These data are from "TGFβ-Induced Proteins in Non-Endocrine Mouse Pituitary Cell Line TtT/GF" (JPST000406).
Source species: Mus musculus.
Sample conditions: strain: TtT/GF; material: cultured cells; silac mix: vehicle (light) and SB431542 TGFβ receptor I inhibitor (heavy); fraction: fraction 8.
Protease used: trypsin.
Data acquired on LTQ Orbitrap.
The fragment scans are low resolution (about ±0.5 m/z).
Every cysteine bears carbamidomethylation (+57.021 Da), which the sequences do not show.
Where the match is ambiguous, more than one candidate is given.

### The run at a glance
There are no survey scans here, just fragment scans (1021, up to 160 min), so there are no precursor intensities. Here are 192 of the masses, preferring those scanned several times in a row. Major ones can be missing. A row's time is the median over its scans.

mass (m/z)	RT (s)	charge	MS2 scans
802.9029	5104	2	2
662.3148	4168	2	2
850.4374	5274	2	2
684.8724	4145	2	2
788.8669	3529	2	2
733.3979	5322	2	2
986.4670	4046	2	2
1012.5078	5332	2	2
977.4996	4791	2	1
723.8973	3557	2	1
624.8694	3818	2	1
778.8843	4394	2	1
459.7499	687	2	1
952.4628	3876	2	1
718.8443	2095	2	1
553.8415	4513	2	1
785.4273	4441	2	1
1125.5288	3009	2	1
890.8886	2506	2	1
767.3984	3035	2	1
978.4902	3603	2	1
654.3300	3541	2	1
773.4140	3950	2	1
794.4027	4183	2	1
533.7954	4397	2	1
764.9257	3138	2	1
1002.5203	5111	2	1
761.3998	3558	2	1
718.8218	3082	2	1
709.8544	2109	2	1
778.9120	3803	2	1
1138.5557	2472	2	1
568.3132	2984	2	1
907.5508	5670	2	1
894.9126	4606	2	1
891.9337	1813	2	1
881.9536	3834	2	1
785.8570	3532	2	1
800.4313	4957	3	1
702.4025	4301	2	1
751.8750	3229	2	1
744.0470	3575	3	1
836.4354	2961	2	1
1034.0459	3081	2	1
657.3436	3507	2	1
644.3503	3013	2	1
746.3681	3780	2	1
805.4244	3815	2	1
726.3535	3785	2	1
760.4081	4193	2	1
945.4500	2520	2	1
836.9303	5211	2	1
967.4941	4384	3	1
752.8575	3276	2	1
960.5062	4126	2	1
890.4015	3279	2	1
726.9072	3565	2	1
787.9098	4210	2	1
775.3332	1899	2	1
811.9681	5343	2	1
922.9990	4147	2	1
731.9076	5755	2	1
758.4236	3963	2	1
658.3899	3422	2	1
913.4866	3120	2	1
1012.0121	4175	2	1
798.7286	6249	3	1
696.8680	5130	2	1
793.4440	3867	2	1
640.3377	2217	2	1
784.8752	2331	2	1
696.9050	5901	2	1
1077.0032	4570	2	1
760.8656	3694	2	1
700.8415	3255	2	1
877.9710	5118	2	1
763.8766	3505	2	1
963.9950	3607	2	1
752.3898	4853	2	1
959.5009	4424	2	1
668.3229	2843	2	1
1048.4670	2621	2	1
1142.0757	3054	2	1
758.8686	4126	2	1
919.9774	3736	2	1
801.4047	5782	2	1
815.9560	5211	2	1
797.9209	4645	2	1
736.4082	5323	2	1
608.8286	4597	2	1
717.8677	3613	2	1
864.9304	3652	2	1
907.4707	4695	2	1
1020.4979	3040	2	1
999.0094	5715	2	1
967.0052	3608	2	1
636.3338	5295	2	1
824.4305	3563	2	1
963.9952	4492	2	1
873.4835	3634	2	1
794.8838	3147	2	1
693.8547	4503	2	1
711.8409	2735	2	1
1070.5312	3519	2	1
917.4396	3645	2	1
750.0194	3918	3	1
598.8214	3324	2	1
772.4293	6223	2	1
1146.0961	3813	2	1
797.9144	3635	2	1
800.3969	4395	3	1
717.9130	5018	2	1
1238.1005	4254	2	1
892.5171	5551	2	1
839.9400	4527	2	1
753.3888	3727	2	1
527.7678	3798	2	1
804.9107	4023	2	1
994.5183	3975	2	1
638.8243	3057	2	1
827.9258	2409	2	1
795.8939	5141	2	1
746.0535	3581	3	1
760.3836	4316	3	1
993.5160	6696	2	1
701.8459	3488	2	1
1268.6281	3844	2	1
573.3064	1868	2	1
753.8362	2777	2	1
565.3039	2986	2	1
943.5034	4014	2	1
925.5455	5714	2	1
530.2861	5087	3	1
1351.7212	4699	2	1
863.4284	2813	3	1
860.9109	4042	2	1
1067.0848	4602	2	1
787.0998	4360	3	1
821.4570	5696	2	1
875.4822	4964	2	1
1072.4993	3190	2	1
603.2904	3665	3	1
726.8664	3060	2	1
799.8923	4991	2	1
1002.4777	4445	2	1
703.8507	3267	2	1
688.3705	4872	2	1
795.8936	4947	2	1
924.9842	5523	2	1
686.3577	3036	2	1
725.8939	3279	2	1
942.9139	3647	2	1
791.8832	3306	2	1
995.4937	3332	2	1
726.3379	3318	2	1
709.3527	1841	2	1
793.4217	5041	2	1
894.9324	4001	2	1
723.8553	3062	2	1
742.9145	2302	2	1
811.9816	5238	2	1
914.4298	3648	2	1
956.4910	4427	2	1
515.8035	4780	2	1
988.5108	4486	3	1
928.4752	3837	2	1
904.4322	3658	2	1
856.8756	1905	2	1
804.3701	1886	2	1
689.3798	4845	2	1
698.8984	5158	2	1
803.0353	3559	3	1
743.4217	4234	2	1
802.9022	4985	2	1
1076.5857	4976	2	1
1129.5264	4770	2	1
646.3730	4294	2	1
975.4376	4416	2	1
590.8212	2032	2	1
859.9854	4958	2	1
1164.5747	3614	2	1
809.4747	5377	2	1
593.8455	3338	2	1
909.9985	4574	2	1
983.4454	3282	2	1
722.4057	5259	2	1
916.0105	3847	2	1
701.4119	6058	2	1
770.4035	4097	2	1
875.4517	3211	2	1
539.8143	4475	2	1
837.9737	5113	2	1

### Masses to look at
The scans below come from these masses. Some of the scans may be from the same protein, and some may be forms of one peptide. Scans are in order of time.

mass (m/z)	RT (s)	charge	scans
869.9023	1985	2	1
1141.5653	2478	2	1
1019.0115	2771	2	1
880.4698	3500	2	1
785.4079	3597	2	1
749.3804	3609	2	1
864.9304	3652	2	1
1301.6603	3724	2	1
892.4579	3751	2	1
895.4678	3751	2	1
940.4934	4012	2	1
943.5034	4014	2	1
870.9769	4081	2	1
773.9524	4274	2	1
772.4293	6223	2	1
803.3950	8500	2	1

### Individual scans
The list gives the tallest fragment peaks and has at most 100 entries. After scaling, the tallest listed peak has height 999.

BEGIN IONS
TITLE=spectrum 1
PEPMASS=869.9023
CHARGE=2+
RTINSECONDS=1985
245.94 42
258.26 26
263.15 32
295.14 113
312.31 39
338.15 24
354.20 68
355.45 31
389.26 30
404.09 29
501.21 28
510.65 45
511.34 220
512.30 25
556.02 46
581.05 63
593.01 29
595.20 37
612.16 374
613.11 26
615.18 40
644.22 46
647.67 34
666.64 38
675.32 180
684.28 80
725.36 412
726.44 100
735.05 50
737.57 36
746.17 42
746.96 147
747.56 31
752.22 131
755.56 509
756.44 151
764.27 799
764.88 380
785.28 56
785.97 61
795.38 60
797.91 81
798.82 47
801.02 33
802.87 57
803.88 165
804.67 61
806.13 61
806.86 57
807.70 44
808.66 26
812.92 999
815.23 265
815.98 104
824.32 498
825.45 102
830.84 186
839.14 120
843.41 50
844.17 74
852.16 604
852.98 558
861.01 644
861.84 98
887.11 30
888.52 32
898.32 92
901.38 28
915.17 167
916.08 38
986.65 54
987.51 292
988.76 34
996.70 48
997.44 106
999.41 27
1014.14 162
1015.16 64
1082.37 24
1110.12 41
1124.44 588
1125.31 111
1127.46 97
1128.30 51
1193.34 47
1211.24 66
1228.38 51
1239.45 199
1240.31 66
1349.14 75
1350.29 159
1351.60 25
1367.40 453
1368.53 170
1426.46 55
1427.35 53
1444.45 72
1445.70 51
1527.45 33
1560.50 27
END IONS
Call: NPCQDHYVLTSENR(+6.02) (very strong, 99%)
Fragment assignments: y2 (295.14); y4 (511.34); y4 iso1 (512.30); y5-NH3 (595.20); y5 (612.16); y5 iso1 (613.11); b5 (615.18); y11-H2O^2+ (675.32); y11^2+ (684.28); y6 (725.36); y6 iso1 (726.44); b6-NH3 (735.05); b6 (752.22); y12^2+ (764.27); y13-H2O^2+ (803.88); y13^2+ (812.92); y7 (824.32); y7 iso1 (825.45); prec-H2O^2+ (861.01); b7-NH3 (898.32); b7 (915.17); b7 iso1 (916.08); y8 (987.51); b8-NH3 (997.44); b8 (1014.14); b8 iso1 (1015.16); y9 (1124.44); y9 iso1 (1125.31); b9 (1127.46); b9 iso1 (1128.30); b10 (1228.38); y10 (1239.45); y10 iso1 (1240.31); y11 (1367.40); y11 iso1 (1368.53); b12-H2O (1426.46); b12 (1444.45); y12 (1527.45)

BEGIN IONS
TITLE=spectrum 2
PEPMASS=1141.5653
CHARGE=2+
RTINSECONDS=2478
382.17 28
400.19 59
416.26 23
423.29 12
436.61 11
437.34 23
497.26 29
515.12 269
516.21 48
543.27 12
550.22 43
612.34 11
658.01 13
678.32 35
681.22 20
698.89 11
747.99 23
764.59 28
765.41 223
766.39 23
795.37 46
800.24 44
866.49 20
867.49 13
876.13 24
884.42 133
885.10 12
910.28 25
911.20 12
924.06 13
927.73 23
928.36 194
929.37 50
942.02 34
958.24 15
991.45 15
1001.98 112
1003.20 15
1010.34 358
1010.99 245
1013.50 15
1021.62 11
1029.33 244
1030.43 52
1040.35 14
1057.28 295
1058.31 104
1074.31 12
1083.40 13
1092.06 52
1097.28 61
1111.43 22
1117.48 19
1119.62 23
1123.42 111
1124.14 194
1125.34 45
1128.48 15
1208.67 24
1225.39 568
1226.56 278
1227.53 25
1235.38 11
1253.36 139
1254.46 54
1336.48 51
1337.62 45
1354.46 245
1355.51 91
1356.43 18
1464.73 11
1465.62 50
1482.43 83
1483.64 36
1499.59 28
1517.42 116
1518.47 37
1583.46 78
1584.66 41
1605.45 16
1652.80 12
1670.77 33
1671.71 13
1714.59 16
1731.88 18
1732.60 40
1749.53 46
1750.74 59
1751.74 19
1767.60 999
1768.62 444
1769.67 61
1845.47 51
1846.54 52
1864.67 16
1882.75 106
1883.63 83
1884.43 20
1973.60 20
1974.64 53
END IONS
Call: VYHDPSTQEPVTYSQLQQR(+6.02) (very strong, 99%)
Fragment assignments: b3-H2O (382.17); b3 (400.19); b4 (515.12); b4 iso1 (516.21); y4 (550.22); y5 (678.32); y6 (765.41); y6 iso1 (766.39); b7 (800.24); y15^2+ (884.42); y7 or b8 (928.36); y16^2+ (942.02); y17^2+ (1010.34); y8 (1029.33); y8 iso1 (1030.43); b9 (1057.28); b9 iso1 (1058.31); y18^2+ (1092.06); y9-NH3 (1111.43); y10 (1225.39); y10 iso1 (1226.56); b11 (1253.36); b11 iso1 (1254.46); y11 or b12 (1354.46); y12-NH3 (1465.62); y12 (1482.43); b13-H2O (1499.59); b13 (1517.42); b13 iso1 (1518.47); y13 (1583.46); y14 (1670.77); y14 iso1 (1671.71); b15 (1732.60); y15-NH3 (1750.74); y15-NH3 iso1 (1751.74); y15 (1767.60); y15 iso1 (1768.62); b16 (1845.47); b16 iso1 (1846.54); y16 (1882.75); y16 iso1 (1883.63); b17 (1973.60)

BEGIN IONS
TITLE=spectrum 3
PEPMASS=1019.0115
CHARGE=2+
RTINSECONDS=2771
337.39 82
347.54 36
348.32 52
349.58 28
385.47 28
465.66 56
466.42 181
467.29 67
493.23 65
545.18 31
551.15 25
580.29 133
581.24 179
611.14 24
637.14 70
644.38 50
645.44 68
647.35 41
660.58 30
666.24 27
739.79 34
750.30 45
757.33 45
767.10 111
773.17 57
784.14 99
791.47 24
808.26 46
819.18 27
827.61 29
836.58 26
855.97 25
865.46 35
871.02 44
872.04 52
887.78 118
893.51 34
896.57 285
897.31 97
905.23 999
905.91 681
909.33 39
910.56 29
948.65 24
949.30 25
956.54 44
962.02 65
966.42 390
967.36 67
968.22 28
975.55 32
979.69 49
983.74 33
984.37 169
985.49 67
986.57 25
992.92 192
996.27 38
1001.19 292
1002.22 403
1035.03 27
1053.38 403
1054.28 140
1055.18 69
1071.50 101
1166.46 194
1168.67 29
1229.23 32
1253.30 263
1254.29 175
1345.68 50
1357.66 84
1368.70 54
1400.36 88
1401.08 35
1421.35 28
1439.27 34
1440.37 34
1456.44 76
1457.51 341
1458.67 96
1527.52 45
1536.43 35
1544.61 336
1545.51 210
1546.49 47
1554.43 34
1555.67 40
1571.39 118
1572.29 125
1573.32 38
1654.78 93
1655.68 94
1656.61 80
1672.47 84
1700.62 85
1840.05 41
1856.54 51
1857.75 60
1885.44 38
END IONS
Call: NLHQSGFSLSGTQVDEGVR(+6.02) (very strong, 99%)
Fragment assignments: y4 (466.42); y4 iso1 (467.29); b4 (493.23); b5 (580.29); y5 (581.24); b6 (637.14); b7-NH3 (767.10); b7 (784.14); y7 (808.26); y17-H2O^2+ (896.57); y17^2+ (905.23); y8 (909.33); y9-NH3 (949.30); y18^2+ (962.02); y9 (966.42); b9 (984.37); b9 iso1 (985.49); y10 (1053.38); y10 iso1 (1054.28); b10 (1071.50); y11 (1166.46); y12 (1253.30); y12 iso1 (1254.29); b13 (1357.66); y13 (1400.36); b14 (1456.44); y14 (1457.51); y14 iso1 (1458.67); y15-NH3 (1527.52); y15 (1544.61); y15 iso1 (1545.51); b15 (1571.39); b15 iso1 (1572.29); y16-H2O (1654.78); y16-H2O iso1 (1655.68); y16 (1672.47); b16 (1700.62)

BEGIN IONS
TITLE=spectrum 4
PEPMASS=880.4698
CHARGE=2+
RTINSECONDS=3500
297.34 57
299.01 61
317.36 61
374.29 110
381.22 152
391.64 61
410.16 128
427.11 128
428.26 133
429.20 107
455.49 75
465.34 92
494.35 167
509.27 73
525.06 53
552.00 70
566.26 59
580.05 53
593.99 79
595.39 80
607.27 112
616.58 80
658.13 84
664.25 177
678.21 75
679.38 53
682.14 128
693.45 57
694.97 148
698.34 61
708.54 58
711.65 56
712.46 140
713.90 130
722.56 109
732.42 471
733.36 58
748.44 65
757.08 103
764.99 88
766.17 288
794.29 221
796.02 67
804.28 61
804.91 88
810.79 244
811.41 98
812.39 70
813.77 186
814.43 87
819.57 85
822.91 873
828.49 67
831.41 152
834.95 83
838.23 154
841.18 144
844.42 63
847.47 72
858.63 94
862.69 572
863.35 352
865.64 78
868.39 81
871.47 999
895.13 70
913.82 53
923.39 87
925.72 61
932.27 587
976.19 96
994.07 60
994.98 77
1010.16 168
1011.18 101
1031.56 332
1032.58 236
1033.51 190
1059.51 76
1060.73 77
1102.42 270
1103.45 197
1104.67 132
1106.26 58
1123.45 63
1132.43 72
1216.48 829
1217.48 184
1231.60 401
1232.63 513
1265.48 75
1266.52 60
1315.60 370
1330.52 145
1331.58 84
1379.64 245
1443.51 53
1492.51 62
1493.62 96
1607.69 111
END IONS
Call: DNSQVNAVTVHTLLDK(+6.02) (very strong, 99%)
Fragment assignments: b3-H2O (299.01); y3 (381.22); b4-H2O (427.11); y4 (494.35); y10^2+ (552.00); y5 (595.39); b6 (658.13); y13^2+ (722.56); y6 (732.42); y6 iso1 (733.36); y14^2+ (766.17); b8-NH3 (811.41); y15^2+ (822.91); y7 (831.41); prec-H2O^2+ (871.47); y8 (932.27); y9 (1031.56); y9 iso1 (1032.58); y10 (1102.42); y10 iso1 (1103.45); y11 (1216.48); y11 iso1 (1217.48); y12 (1315.60); b13 (1379.64); b14 (1492.51); b15 (1607.69)

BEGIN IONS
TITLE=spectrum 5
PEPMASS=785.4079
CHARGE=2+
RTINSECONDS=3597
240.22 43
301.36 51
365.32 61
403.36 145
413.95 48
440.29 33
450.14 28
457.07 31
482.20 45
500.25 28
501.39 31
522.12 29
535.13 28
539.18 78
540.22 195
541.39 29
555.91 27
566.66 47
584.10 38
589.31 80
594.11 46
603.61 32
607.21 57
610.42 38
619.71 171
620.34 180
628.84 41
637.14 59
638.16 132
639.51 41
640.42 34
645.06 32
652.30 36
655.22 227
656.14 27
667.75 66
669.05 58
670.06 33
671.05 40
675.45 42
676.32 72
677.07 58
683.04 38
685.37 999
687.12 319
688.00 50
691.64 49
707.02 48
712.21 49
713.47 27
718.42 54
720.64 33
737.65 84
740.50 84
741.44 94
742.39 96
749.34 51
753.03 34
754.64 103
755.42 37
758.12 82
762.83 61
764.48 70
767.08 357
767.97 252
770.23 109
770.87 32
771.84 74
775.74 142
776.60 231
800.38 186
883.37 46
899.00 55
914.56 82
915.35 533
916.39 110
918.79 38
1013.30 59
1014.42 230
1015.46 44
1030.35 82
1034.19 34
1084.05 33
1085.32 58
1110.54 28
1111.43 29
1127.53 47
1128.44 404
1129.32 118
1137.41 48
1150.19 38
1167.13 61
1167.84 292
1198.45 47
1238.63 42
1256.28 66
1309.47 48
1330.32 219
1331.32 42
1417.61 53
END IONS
Call: AELQNVDLFHYSK(+6.02) (very strong, 99%)
Fragment assignments: b5-NH3 (539.18); y4 (540.22); y4 iso1 (541.39); y10-H2O^2+ (619.71); b6-H2O (637.14); b6-NH3 (638.16); b6 (655.22); b6 iso1 (656.14); y11^2+ (685.37); y5 (687.12); y5 iso1 (688.00); b7 (770.23); prec-H2O^2+ (776.60); y6 (800.38); b8 (883.37); y7 (915.35); y7 iso1 (916.39); b9-NH3 (1013.30); y8 (1014.42); y8 iso1 (1015.46); b9 (1030.35); y9-H2O (1110.54); y9-NH3 (1111.43); y9 (1128.44); y9 iso1 (1129.32); b12 (1417.61)

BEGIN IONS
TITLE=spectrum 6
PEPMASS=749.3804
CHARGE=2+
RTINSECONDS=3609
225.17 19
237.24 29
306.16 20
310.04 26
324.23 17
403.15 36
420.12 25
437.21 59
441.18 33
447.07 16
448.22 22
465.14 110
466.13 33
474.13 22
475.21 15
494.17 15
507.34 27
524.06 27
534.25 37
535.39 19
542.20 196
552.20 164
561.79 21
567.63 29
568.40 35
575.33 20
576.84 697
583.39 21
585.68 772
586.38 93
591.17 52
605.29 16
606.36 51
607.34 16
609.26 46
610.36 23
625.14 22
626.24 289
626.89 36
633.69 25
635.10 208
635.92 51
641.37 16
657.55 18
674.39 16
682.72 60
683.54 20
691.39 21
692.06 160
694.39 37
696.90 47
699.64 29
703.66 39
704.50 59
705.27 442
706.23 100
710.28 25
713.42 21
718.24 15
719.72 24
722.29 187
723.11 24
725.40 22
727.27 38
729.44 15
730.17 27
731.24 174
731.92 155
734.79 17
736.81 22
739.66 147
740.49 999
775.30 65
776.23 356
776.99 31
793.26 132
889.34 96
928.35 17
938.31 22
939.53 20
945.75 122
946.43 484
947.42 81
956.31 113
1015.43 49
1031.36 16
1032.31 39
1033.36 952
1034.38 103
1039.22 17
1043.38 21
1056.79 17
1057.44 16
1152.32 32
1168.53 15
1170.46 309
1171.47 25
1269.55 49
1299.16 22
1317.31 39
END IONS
Call: DIVHSGLAYTMER(+6.02) (very strong, 99%)
Fragment assignments: a4 (437.21); y3 (441.18); b4 (465.14); b4 iso1 (466.13); b5-H2O (534.25); y4 (542.20); b5 (552.20); y10-H2O^2+ (576.84); y10^2+ (585.68); b6-H2O (591.17); b6 (609.26); b6 iso1 (610.36); y11-H2O^2+ (626.24); y11^2+ (635.10); y12^2+ (692.06); y5 (705.27); y5 iso1 (706.23); b7 (722.29); b7 iso1 (723.11); prec-H2O^2+ (740.49); b8-H2O (775.30); y6 (776.23); b8 (793.26); y7 (889.34); b9-H2O (938.31); y8 (946.43); y8 iso1 (947.42); b9 (956.31); y9-H2O (1015.43); y9 (1033.36); y9 iso1 (1034.38); b10 (1057.44); y10 (1170.46); y10 iso1 (1171.47); y11 (1269.55)

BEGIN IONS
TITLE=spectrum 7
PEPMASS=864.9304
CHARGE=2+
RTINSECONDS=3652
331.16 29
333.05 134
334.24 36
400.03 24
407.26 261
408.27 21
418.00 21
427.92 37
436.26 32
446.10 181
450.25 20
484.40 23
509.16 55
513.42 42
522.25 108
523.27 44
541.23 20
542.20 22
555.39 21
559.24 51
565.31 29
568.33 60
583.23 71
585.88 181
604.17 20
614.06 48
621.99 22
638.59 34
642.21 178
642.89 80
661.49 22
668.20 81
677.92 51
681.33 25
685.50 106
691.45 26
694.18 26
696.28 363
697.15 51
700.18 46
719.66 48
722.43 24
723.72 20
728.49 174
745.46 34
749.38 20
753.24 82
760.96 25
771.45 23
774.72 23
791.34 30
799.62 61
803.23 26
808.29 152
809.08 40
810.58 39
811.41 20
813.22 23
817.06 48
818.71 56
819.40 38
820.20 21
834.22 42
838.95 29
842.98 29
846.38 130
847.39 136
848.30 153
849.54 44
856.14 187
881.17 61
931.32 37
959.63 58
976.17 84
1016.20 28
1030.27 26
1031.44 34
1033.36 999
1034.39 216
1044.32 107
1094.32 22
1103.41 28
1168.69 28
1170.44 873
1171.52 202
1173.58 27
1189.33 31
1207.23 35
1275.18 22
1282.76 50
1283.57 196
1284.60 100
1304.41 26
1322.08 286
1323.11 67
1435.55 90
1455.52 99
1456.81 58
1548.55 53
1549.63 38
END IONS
Call: ICGDIHGQYYDLLR(+6.02) (very strong, 99%)
Fragment assignments: b3 (331.16); y3 (407.26); y3 iso1 (408.27); a4 (418.00); b4-H2O (427.92); b4 (446.10); y4 (522.25); y4 iso1 (523.27); b5-H2O (541.23); b5 (559.24); y9^2+ (585.88); y10^2+ (642.21); a6 or y5-NH3 (668.20); y5 (685.50); b6 (696.28); b6 iso1 (697.15); y12^2+ (728.49); b7 (753.24); y13^2+ (808.29); y6 (848.30); prec-H2O^2+ (856.14); b8 (881.17); y7 (976.17); y8 (1033.36); y8 iso1 (1034.39); b9 (1044.32); y9 (1170.44); y9 iso1 (1171.52); b10-H2O (1189.33); y10 (1283.57); y10 iso1 (1284.60); b11-H2O (1304.41); b12 (1435.55); y12 (1455.52); b13 (1548.55); b13 iso1 (1549.63)

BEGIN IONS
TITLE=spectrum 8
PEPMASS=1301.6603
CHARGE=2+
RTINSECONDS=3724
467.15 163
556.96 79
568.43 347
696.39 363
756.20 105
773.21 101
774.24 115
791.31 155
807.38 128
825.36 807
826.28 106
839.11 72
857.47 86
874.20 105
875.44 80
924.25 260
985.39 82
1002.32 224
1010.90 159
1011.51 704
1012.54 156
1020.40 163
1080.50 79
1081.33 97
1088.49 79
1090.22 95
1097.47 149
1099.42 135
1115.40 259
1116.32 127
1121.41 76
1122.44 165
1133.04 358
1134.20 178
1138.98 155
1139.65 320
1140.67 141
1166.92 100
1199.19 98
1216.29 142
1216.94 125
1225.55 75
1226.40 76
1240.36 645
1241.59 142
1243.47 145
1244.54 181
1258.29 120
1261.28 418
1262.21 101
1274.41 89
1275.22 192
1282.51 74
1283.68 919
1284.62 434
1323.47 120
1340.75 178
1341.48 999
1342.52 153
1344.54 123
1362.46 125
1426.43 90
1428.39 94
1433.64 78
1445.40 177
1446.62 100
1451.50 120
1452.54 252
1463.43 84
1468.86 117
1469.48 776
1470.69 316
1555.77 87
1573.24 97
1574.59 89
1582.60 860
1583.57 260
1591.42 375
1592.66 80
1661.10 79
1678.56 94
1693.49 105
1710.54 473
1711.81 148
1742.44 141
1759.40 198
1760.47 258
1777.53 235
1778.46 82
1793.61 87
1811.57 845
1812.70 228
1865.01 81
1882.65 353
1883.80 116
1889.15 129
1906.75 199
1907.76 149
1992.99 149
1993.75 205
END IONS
Call: NGFSSVQATQLQTTQSVEGATGSAVK(+6.02) (very strong, 99%)
Fragment assignments: y5 (467.15); y8 (696.39); b8-H2O (773.21); b8-NH3 (774.24); b8 (791.31); y9 (825.36); y9 iso1 (826.28); b9-H2O (874.20); y10 (924.25); b10-H2O (1002.32); y11 (1011.51); y11 iso1 (1012.54); b10 (1020.40); b11-H2O (1115.40); y12-H2O (1121.41); y12 (1139.65); y12 iso1 (1140.67); y13 (1240.36); b12-H2O (1243.47); y25^2+ or b12-NH3 (1244.54); b12 (1261.28); b12 iso1 (1262.21); y14-H2O (1323.47); y14 (1341.48); y14 iso1 (1342.52); b13-H2O (1344.54); b13 (1362.46); b14-H2O (1445.40); y15-H2O (1451.50); y15-NH3 (1452.54); b14 (1463.43); y15 (1469.48); b15-NH3 (1574.59); y16 (1582.60); y16 iso1 (1583.57); b15 (1591.42); b16 (1678.56); y17 (1710.54); b17 (1777.53); b17 iso1 (1778.46); y18-H2O (1793.61); y18 (1811.57); y18 iso1 (1812.70); y19 (1882.65); y19 iso1 (1883.80); b18 (1906.75); b18 iso1 (1907.76); y20-NH3 (1993.75)

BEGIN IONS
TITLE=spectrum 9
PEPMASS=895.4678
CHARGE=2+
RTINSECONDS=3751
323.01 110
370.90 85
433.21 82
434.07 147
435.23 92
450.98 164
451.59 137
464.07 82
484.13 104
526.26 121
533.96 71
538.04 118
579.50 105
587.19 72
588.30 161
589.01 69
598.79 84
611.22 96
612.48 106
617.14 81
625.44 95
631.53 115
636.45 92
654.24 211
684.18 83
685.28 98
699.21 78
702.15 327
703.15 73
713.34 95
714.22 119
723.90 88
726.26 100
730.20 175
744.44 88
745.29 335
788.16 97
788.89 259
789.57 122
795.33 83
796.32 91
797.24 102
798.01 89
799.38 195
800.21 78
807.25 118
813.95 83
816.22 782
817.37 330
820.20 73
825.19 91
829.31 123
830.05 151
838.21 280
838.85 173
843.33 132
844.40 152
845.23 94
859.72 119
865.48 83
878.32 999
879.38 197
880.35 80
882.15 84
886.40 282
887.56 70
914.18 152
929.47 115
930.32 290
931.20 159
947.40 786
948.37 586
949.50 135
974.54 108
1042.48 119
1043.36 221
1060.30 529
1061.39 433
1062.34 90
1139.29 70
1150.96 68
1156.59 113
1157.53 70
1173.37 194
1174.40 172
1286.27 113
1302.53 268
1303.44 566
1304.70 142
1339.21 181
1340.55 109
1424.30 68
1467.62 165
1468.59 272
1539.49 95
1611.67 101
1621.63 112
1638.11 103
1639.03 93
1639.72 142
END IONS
Call: DVSSVELLMNNHQGIK(+6.02) (very strong, 99%)
Fragment assignments: y3 (323.01); b4-H2O (370.90); y4-NH3 (434.07); y4 (450.98); y10^2+ (587.19); y5 (588.30); a6 (589.01); b6 (617.14); y6-H2O (684.18); y6 (702.15); y6 iso1 (703.15); b7 (730.20); y13^2+ (745.29); y7 (816.22); y7 iso1 (817.37); b8-H2O (825.19); b8 (843.33); prec-H2O^2+ (886.40); y8 (947.40); y8 iso1 (948.37); y9-NH3 (1043.36); y9 (1060.30); y9 iso1 (1061.39); y10 (1173.37); y10 iso1 (1174.40); y11 (1302.53); b13 (1467.62)

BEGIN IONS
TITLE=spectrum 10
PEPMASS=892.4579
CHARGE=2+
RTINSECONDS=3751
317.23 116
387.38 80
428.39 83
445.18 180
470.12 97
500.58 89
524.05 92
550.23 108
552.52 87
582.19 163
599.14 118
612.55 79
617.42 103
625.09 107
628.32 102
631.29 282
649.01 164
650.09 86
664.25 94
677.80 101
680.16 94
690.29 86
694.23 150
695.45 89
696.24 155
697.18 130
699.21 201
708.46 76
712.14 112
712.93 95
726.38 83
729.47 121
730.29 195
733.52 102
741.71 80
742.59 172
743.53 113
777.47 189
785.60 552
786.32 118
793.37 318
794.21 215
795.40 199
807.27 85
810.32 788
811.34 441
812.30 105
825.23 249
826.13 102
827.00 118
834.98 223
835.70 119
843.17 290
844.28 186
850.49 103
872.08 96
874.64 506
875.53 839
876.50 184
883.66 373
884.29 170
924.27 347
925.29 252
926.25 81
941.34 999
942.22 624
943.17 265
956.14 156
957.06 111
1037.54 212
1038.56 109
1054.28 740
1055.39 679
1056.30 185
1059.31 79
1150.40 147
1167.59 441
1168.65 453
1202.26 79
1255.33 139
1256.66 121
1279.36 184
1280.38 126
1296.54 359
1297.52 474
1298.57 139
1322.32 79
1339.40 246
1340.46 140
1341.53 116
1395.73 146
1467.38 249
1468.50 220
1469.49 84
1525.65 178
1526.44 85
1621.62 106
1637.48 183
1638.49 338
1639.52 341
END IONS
Relative to scan 9, the neutral mass is about 6.02 Da lighter. Recurring here: that scan's b7, b8 and b13. Moved by the same mass: that scan's y3 to 317.23, y4 to 445.18, y5 to 582.19, y6 to 696.24, y7 to 810.32.
Call: DVSSVELLMNNHQGIK (very strong, 99%)
Fragment assignments: y3 (317.23); y4 (445.18); b5-H2O (470.12); y5 (582.19); b6-H2O (599.14); y6 (696.24); b7-H2O (712.14); b7 (730.29); y13^2+ (741.71); y14^2+ (785.60); y7 (810.32); y7 iso1 (811.34); b8-H2O (825.23); b8-H2O iso1 (826.13); y15^2+ (834.98); b8 (843.17); b8 iso1 (844.28); prec-H2O^2+ (883.66); y8 (941.34); y8 iso1 (942.22); y9 (1054.28); y10-NH3 (1150.40); y10 (1167.59); b11 (1202.26); y11 (1296.54); b12-NH3 (1322.32); b12 (1339.40); b12 iso1 (1340.46); y12 (1395.73); b13 (1467.38); b13 iso1 (1468.50); b15 (1637.48)

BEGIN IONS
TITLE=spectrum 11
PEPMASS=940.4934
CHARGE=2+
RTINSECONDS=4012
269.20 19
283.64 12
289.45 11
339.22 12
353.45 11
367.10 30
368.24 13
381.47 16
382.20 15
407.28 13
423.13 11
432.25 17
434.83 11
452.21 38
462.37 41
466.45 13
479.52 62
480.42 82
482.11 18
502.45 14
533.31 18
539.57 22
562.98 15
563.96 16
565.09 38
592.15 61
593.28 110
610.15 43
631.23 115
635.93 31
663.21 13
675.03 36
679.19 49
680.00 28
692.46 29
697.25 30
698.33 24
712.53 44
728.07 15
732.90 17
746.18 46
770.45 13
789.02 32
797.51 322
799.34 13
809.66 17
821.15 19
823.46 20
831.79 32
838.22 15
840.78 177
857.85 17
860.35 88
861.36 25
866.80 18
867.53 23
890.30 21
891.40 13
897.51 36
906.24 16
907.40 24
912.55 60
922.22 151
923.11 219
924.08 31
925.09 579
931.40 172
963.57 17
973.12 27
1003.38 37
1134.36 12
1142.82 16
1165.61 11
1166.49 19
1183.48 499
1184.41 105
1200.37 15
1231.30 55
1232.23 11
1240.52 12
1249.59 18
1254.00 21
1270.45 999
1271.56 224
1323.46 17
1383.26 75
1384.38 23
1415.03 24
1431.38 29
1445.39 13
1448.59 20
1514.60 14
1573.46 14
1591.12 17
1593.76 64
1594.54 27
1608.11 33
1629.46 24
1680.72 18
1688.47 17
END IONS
Call: QASPLISPLLNDQACPR (very strong, 99%)
Fragment assignments: b4-NH3 (367.10); b5-NH3 (480.42); b6-NH3 (593.28); b6 (610.15); y5 (631.23); y11^2+ (635.93); b7-H2O (679.19); b7-H2O iso1 (680.00); y12^2+ (692.46); b7 (697.25); y6 (746.18); y14^2+ (797.51); y15^2+ (840.78); y7 (860.35); y7 iso1 (861.36); b9-NH3 (890.30); b9-NH3 iso1 (891.40); b9 (907.40); prec-H2O^2+ (931.40); b10-NH3 (1003.38); y10 (1183.48); y10 iso1 (1184.41); y11 (1270.45); y11 iso1 (1271.56); b14 (1448.59); y14 (1593.76)

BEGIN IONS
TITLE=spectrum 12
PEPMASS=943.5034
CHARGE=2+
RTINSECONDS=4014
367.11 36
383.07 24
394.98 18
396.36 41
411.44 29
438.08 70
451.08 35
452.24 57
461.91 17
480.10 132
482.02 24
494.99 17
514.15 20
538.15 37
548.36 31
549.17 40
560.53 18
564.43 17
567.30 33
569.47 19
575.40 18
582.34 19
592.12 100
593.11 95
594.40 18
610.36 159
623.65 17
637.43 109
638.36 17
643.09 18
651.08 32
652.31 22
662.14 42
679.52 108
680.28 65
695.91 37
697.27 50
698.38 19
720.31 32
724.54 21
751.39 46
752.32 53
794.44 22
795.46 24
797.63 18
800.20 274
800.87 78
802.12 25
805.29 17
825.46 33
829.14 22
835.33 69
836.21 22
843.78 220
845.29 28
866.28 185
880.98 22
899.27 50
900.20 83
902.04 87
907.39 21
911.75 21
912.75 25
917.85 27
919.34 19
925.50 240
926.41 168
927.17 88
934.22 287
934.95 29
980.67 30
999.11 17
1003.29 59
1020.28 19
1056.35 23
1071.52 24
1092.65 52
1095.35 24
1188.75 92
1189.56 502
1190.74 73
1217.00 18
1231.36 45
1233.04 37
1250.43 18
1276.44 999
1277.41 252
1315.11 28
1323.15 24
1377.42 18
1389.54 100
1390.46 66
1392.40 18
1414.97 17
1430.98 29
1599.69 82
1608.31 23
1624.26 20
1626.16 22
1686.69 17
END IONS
Relative to scan 11, this peptide measures about 6.02 Da heavier. The peaks in common include scan 11's b6, b7 and b9. Shifted by that mass: scan 11's y5 to 637.43, y6 to 752.32, y7 to 866.28, y10 to 1189.56, y11 to 1276.44.
Call: QASPLISPLLNDQACPR(+6.02) (very strong, 99%)
Fragment assignments: b4-NH3 (367.11); y3 (438.08); b5-NH3 (480.10); b6-H2O (592.12); b6 (610.36); y5 (637.43); y5 iso1 (638.36); b7 (697.27); b7 iso1 (698.38); y6 (752.32); b8 (794.44); y14^2+ (800.20); y15^2+ (843.78); y7 (866.28); b9 (907.39); prec-H2O^2+ (934.22); y10 (1189.56); y10 iso1 (1190.74); y11 (1276.44); y11 iso1 (1277.41); y12 (1389.54); y12 iso1 (1390.46); y14 (1599.69)

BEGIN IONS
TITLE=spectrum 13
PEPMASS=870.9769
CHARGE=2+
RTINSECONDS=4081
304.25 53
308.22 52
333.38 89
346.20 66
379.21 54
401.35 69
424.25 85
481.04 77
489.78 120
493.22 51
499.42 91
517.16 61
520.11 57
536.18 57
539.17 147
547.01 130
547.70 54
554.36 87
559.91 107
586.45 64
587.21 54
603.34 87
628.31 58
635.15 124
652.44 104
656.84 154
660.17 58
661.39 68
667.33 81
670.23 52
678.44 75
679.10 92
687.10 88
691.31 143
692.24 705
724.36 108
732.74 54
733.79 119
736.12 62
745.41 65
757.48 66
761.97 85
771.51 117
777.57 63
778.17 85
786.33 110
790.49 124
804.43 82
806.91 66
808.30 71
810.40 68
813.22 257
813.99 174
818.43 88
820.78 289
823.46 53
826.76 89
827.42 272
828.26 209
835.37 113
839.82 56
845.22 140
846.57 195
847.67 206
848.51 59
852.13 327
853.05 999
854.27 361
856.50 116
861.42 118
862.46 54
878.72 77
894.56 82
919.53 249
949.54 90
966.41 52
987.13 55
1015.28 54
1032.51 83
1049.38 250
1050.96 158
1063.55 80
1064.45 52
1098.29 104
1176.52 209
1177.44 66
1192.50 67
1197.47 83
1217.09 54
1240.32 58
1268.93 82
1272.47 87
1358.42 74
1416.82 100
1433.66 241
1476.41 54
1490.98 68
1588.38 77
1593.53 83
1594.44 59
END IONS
Call: GHIASVLNAWPEDVVK(+6.02) (very strong, 99%)
Fragment assignments: b3 (308.22); b4 (379.21); b6-H2O (547.01); b7-H2O (660.17); b7 (678.44); y6 (692.24); b9-H2O (845.22); y8 (949.54); b10-NH3 (1032.51); b10 (1049.38); y9 (1063.55); y9 iso1 (1064.45); y10 (1176.52); y10 iso1 (1177.44); y13 (1433.66)

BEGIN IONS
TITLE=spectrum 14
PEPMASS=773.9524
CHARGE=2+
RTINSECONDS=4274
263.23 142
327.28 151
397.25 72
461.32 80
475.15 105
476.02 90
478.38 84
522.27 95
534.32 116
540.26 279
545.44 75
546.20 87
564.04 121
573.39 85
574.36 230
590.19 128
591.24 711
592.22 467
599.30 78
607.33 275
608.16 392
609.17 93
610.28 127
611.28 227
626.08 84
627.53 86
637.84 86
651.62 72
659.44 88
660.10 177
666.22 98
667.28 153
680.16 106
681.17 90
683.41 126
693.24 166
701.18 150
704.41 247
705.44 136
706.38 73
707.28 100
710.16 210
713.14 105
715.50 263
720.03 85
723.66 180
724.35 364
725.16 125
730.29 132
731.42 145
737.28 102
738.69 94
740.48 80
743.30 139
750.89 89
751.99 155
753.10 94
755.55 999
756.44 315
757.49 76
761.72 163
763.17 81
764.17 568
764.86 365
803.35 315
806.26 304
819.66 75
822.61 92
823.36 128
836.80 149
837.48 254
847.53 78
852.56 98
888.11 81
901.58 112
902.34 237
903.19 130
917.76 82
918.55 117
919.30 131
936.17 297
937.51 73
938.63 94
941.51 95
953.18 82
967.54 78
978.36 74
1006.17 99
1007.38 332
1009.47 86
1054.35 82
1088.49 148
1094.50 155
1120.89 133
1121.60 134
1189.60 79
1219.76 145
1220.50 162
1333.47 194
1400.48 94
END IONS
Call: NVIVNGLILASDGQK(+6.02) (very strong, 99%)
Fragment assignments: b3 (327.28); b5 or y5 (540.26); y6 (611.28); y13^2+ (667.28); b7-NH3 (693.24); y7-NH3 (707.28); b7 (710.16); y7 (724.35); y7 iso1 (725.16); prec-H2O^2+ (764.86); b8 (823.36); y8 (837.48); b9-H2O (918.55); y10 (1007.38); b11 (1094.50); y11 (1121.60); y12 (1220.50); y13 (1333.47)

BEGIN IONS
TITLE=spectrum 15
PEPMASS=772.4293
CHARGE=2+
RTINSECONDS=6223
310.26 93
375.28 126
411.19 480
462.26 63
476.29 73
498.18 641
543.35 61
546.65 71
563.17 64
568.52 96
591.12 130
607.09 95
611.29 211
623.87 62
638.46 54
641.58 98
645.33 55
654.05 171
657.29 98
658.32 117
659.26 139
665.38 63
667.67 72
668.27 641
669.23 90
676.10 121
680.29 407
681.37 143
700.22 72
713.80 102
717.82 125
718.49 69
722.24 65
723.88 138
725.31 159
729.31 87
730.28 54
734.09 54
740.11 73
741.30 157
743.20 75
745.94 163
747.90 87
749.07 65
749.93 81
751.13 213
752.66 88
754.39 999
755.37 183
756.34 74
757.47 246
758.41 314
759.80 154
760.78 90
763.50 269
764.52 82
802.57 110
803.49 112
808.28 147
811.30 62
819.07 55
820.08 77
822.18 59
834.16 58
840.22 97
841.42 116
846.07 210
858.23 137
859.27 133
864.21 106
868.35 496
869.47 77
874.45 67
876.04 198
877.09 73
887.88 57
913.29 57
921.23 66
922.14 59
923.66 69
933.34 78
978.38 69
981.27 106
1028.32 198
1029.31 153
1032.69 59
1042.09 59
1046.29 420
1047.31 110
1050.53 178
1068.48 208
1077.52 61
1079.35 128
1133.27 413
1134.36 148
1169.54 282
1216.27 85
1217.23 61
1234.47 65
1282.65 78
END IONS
Call: NFLTSLVTGLSTER(+6.02) (very strong, 99%)
Fragment assignments: y3 (411.19); b4 (476.29); y4 (498.18); b5 (563.17); y5 (611.29); b6-H2O (658.32); b6-NH3 (659.26); y6 (668.27); y6 iso1 (669.23); prec-H2O^2+ (763.50); y8 (868.35); y8 iso1 (869.47); b9 (933.34); y10-H2O (1050.53); y10 (1068.48); y11 (1169.54); b12 (1234.47); y12 (1282.65)

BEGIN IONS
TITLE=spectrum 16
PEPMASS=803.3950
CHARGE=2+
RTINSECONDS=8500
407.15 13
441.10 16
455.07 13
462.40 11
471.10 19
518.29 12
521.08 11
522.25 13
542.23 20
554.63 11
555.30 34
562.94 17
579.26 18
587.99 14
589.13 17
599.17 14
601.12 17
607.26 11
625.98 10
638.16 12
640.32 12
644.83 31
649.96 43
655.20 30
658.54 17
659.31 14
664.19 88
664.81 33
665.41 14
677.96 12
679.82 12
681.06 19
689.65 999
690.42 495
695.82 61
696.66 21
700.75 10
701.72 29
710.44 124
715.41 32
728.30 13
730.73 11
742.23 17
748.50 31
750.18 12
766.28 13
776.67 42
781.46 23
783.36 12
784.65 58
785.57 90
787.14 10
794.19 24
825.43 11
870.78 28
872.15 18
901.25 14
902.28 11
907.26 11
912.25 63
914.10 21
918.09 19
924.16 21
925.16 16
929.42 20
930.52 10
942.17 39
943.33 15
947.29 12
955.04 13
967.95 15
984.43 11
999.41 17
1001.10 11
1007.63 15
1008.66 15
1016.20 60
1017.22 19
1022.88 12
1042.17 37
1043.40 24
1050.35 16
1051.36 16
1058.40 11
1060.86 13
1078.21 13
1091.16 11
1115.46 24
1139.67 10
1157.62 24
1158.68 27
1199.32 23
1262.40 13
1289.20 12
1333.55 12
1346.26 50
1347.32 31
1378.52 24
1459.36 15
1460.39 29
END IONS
Call: GEMMDLQHGSLFLK (strong, 90%)
Fragment assignments: y11^2+ (644.83); y6 (664.19); y12^2+ (710.44); prec-H2O^2+ (794.19); y8-NH3 (912.25); b8-H2O (924.16); b8 (942.17); b8 iso1 (943.33); y10 (1157.62); b11 (1199.32); b12 (1346.26); b12 iso1 (1347.32)

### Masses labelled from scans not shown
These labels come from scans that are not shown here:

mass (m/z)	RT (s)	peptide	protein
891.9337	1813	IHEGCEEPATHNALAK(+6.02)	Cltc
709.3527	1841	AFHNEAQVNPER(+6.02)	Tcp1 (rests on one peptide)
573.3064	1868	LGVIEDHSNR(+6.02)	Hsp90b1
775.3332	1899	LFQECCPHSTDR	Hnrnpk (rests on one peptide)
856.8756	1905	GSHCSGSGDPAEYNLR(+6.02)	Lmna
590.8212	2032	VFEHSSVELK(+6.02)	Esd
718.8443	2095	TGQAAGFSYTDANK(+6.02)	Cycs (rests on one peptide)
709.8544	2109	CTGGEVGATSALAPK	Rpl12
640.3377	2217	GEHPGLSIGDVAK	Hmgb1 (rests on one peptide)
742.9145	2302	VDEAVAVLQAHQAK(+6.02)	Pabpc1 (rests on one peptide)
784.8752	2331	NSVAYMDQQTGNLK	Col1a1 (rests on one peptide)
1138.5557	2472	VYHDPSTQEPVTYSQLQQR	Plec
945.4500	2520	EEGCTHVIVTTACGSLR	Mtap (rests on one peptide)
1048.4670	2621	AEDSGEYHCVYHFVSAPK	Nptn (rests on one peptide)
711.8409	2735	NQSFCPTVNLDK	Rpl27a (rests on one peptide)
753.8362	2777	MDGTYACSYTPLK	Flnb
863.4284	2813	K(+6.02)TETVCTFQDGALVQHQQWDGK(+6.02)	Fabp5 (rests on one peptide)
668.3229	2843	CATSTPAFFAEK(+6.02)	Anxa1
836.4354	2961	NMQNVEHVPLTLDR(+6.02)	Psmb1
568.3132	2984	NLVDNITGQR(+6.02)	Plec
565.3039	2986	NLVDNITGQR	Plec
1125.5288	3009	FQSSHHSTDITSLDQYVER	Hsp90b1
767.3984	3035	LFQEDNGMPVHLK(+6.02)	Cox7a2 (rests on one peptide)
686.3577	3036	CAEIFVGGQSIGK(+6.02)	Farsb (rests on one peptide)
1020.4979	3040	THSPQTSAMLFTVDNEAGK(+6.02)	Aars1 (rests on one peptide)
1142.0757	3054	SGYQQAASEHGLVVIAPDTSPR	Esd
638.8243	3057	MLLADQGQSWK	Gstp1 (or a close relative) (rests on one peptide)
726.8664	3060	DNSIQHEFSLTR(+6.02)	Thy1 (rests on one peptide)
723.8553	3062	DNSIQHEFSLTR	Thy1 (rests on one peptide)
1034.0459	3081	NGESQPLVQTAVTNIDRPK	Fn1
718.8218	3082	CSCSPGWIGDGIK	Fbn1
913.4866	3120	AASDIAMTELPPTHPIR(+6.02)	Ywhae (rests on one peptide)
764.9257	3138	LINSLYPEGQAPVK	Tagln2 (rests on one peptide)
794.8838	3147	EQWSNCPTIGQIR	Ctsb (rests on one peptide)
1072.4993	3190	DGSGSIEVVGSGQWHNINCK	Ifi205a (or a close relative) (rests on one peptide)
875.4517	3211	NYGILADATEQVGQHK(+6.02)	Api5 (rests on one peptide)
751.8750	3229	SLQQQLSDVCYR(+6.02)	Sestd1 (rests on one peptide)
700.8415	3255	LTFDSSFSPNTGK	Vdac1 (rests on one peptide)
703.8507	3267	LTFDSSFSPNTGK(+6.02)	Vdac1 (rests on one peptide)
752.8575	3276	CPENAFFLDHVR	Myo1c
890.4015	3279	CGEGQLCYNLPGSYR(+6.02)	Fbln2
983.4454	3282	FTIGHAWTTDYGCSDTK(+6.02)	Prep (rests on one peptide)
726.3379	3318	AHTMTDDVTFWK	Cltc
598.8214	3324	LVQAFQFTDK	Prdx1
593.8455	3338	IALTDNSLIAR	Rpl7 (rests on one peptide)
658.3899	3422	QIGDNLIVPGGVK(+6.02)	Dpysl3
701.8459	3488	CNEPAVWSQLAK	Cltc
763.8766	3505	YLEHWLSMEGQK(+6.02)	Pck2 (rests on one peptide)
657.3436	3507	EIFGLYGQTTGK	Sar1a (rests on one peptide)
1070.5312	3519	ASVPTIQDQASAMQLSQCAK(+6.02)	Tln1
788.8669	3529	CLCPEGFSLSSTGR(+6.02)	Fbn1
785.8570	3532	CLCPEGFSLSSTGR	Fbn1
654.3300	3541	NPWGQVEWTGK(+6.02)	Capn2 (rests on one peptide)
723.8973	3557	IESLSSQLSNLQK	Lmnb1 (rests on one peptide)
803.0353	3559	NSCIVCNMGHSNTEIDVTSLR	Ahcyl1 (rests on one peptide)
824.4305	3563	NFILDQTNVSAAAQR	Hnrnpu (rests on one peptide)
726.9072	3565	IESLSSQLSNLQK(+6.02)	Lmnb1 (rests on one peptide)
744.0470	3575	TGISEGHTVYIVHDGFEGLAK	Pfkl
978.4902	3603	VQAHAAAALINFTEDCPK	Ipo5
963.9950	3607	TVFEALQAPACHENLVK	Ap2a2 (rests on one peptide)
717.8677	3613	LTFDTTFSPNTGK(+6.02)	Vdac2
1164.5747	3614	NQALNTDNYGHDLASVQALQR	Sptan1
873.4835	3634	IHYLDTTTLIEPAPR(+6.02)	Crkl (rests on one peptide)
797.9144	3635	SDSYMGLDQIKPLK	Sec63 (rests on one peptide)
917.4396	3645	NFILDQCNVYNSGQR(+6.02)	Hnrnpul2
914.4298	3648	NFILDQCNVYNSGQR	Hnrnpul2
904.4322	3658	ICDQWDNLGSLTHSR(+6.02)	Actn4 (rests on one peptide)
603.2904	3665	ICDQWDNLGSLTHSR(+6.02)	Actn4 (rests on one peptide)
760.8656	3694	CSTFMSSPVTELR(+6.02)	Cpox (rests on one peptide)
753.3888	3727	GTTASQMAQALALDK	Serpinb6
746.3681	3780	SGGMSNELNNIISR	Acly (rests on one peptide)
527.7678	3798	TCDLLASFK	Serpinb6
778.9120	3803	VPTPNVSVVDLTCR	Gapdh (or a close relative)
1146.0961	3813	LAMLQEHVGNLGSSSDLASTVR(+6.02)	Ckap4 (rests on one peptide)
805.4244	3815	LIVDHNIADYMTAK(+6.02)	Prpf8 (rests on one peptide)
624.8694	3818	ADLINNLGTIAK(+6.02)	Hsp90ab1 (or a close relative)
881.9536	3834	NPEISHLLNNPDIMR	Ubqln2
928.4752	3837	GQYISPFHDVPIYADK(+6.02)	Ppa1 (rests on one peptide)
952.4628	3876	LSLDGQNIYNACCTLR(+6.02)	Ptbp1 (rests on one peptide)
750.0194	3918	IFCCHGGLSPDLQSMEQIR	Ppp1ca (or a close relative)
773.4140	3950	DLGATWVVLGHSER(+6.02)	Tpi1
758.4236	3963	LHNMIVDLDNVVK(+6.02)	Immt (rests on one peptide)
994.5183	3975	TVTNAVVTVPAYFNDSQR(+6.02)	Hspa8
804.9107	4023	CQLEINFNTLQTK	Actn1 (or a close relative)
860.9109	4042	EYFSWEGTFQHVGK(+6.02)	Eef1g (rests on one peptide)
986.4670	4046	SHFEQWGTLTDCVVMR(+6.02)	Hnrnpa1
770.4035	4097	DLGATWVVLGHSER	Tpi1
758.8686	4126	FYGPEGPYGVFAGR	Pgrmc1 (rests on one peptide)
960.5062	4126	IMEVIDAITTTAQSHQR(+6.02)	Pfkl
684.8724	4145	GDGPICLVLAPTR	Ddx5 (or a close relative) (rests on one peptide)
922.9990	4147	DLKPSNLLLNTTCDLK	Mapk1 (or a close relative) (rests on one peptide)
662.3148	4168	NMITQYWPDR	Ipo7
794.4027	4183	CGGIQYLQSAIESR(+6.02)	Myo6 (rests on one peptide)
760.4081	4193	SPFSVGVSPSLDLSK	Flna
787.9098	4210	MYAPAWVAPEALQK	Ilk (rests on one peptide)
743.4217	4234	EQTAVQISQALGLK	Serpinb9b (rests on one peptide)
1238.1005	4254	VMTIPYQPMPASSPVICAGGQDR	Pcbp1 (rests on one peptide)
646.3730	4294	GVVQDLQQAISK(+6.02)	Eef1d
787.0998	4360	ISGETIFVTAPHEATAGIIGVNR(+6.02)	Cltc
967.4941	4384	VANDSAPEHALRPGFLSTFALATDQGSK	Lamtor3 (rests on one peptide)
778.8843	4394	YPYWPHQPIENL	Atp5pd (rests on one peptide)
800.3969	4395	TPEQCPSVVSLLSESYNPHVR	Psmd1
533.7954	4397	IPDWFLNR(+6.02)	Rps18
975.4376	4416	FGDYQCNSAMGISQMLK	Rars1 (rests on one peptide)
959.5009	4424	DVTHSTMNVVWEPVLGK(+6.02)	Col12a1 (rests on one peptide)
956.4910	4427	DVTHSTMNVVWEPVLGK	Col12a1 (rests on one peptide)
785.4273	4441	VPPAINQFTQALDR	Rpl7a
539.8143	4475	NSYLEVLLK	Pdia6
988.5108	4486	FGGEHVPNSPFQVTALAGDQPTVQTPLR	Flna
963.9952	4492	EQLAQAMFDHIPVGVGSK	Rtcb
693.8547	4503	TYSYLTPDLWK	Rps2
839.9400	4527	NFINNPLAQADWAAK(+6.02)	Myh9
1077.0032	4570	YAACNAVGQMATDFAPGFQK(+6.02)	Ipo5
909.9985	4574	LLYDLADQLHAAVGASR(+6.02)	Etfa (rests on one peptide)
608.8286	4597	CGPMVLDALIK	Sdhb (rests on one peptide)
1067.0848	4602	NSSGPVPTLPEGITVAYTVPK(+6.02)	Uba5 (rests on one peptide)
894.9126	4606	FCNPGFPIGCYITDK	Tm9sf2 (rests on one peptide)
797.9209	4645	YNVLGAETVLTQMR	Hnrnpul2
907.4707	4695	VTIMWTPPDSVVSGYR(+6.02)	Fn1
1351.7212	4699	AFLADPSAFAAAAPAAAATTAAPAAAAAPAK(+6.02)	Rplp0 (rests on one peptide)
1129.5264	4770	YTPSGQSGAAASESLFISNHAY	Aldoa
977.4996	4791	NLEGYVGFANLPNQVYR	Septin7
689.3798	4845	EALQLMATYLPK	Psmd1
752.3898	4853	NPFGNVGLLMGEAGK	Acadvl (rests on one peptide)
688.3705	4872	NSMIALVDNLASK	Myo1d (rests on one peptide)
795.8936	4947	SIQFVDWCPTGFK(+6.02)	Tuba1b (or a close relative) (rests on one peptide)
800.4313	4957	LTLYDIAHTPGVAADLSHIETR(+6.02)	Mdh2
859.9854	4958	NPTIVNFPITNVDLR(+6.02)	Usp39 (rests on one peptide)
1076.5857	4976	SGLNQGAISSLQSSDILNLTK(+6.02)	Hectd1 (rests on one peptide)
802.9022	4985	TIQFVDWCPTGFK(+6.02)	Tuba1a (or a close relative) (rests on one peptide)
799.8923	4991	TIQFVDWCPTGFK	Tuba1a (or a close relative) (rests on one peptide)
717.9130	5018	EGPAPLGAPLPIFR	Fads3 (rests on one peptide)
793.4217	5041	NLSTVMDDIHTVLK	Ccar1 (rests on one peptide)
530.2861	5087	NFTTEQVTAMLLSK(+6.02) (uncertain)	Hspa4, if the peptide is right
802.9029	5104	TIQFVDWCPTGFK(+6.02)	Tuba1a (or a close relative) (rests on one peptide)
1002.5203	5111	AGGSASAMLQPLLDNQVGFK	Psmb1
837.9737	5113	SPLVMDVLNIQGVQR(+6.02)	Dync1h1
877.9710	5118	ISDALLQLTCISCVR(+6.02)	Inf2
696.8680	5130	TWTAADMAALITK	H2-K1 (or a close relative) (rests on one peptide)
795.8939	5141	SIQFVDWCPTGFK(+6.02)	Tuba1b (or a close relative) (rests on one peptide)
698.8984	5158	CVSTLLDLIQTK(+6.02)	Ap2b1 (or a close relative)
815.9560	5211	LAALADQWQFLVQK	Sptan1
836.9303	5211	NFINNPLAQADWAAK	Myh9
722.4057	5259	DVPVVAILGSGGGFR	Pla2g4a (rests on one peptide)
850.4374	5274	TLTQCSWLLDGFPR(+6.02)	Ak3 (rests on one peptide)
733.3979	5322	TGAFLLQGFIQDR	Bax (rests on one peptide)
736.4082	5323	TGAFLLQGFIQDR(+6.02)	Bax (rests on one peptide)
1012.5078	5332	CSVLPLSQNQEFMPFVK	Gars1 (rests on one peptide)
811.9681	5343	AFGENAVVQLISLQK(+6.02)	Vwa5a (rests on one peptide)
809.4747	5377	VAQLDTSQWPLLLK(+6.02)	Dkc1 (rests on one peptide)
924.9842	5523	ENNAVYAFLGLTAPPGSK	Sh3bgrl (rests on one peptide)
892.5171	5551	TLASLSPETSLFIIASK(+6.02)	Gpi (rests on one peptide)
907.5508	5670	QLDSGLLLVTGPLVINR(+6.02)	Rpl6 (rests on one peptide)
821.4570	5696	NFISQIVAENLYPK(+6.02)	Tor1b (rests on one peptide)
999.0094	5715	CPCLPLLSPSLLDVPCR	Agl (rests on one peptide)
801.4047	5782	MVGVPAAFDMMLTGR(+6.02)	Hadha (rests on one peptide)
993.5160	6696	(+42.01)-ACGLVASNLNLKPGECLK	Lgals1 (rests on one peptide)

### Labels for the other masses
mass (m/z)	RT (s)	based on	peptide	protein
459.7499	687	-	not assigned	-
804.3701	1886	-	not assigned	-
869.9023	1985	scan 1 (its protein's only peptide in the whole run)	NPCQDHYVLTSENR(+6.02)	Efemp1 (rests on one peptide)
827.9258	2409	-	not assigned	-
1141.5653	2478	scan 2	VYHDPSTQEPVTYSQLQQR(+6.02)	Plec
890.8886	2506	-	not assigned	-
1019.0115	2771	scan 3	NLHQSGFSLSGTQVDEGVR(+6.02)	Dpysl3
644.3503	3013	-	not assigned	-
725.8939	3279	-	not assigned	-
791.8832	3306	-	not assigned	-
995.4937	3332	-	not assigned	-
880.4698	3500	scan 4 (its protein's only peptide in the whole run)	DNSQVNAVTVHTLLDK(+6.02)	Cavin2 (rests on one peptide)
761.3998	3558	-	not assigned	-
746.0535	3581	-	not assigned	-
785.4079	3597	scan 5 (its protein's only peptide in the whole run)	AELQNVDLFHYSK(+6.02)	Plod1 (rests on one peptide)
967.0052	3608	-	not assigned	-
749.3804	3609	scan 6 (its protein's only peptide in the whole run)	DIVHSGLAYTMER(+6.02)	Glud1 (rests on one peptide)
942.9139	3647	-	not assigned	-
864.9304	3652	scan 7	ICGDIHGQYYDLLR(+6.02)	Ppp1ca (or a close relative)
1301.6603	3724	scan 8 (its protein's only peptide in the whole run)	NGFSSVQATQLQTTQSVEGATGSAVK(+6.02)	Ubap2l (rests on one peptide)
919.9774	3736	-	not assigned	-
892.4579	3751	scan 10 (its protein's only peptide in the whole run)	DVSSVELLMNNHQGIK	Sptbn1 (rests on one peptide)
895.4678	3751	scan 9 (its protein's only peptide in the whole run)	DVSSVELLMNNHQGIK(+6.02)	Sptbn1 (rests on one peptide)
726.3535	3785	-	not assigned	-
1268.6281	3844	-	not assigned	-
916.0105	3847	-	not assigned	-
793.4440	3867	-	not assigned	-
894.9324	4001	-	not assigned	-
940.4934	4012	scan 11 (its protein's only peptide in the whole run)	QASPLISPLLNDQACPR	Farp1 (rests on one peptide)
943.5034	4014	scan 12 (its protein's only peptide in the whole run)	QASPLISPLLNDQACPR(+6.02)	Farp1 (rests on one peptide)
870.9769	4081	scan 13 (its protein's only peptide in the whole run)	GHIASVLNAWPEDVVK(+6.02)	Me1 (rests on one peptide)
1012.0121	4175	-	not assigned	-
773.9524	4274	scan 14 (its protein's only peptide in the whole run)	NVIVNGLILASDGQK(+6.02)	Iars1 (rests on one peptide)
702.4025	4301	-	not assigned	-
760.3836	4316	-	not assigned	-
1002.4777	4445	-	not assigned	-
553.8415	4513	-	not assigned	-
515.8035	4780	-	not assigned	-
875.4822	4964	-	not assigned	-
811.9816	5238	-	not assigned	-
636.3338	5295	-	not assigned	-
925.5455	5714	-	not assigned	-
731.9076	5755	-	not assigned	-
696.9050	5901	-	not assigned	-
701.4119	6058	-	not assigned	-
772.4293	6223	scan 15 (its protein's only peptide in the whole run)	NFLTSLVTGLSTER(+6.02)	Ltn1 (rests on one peptide)
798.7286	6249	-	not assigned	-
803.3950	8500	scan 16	GEMMDLQHGSLFLK	Ldha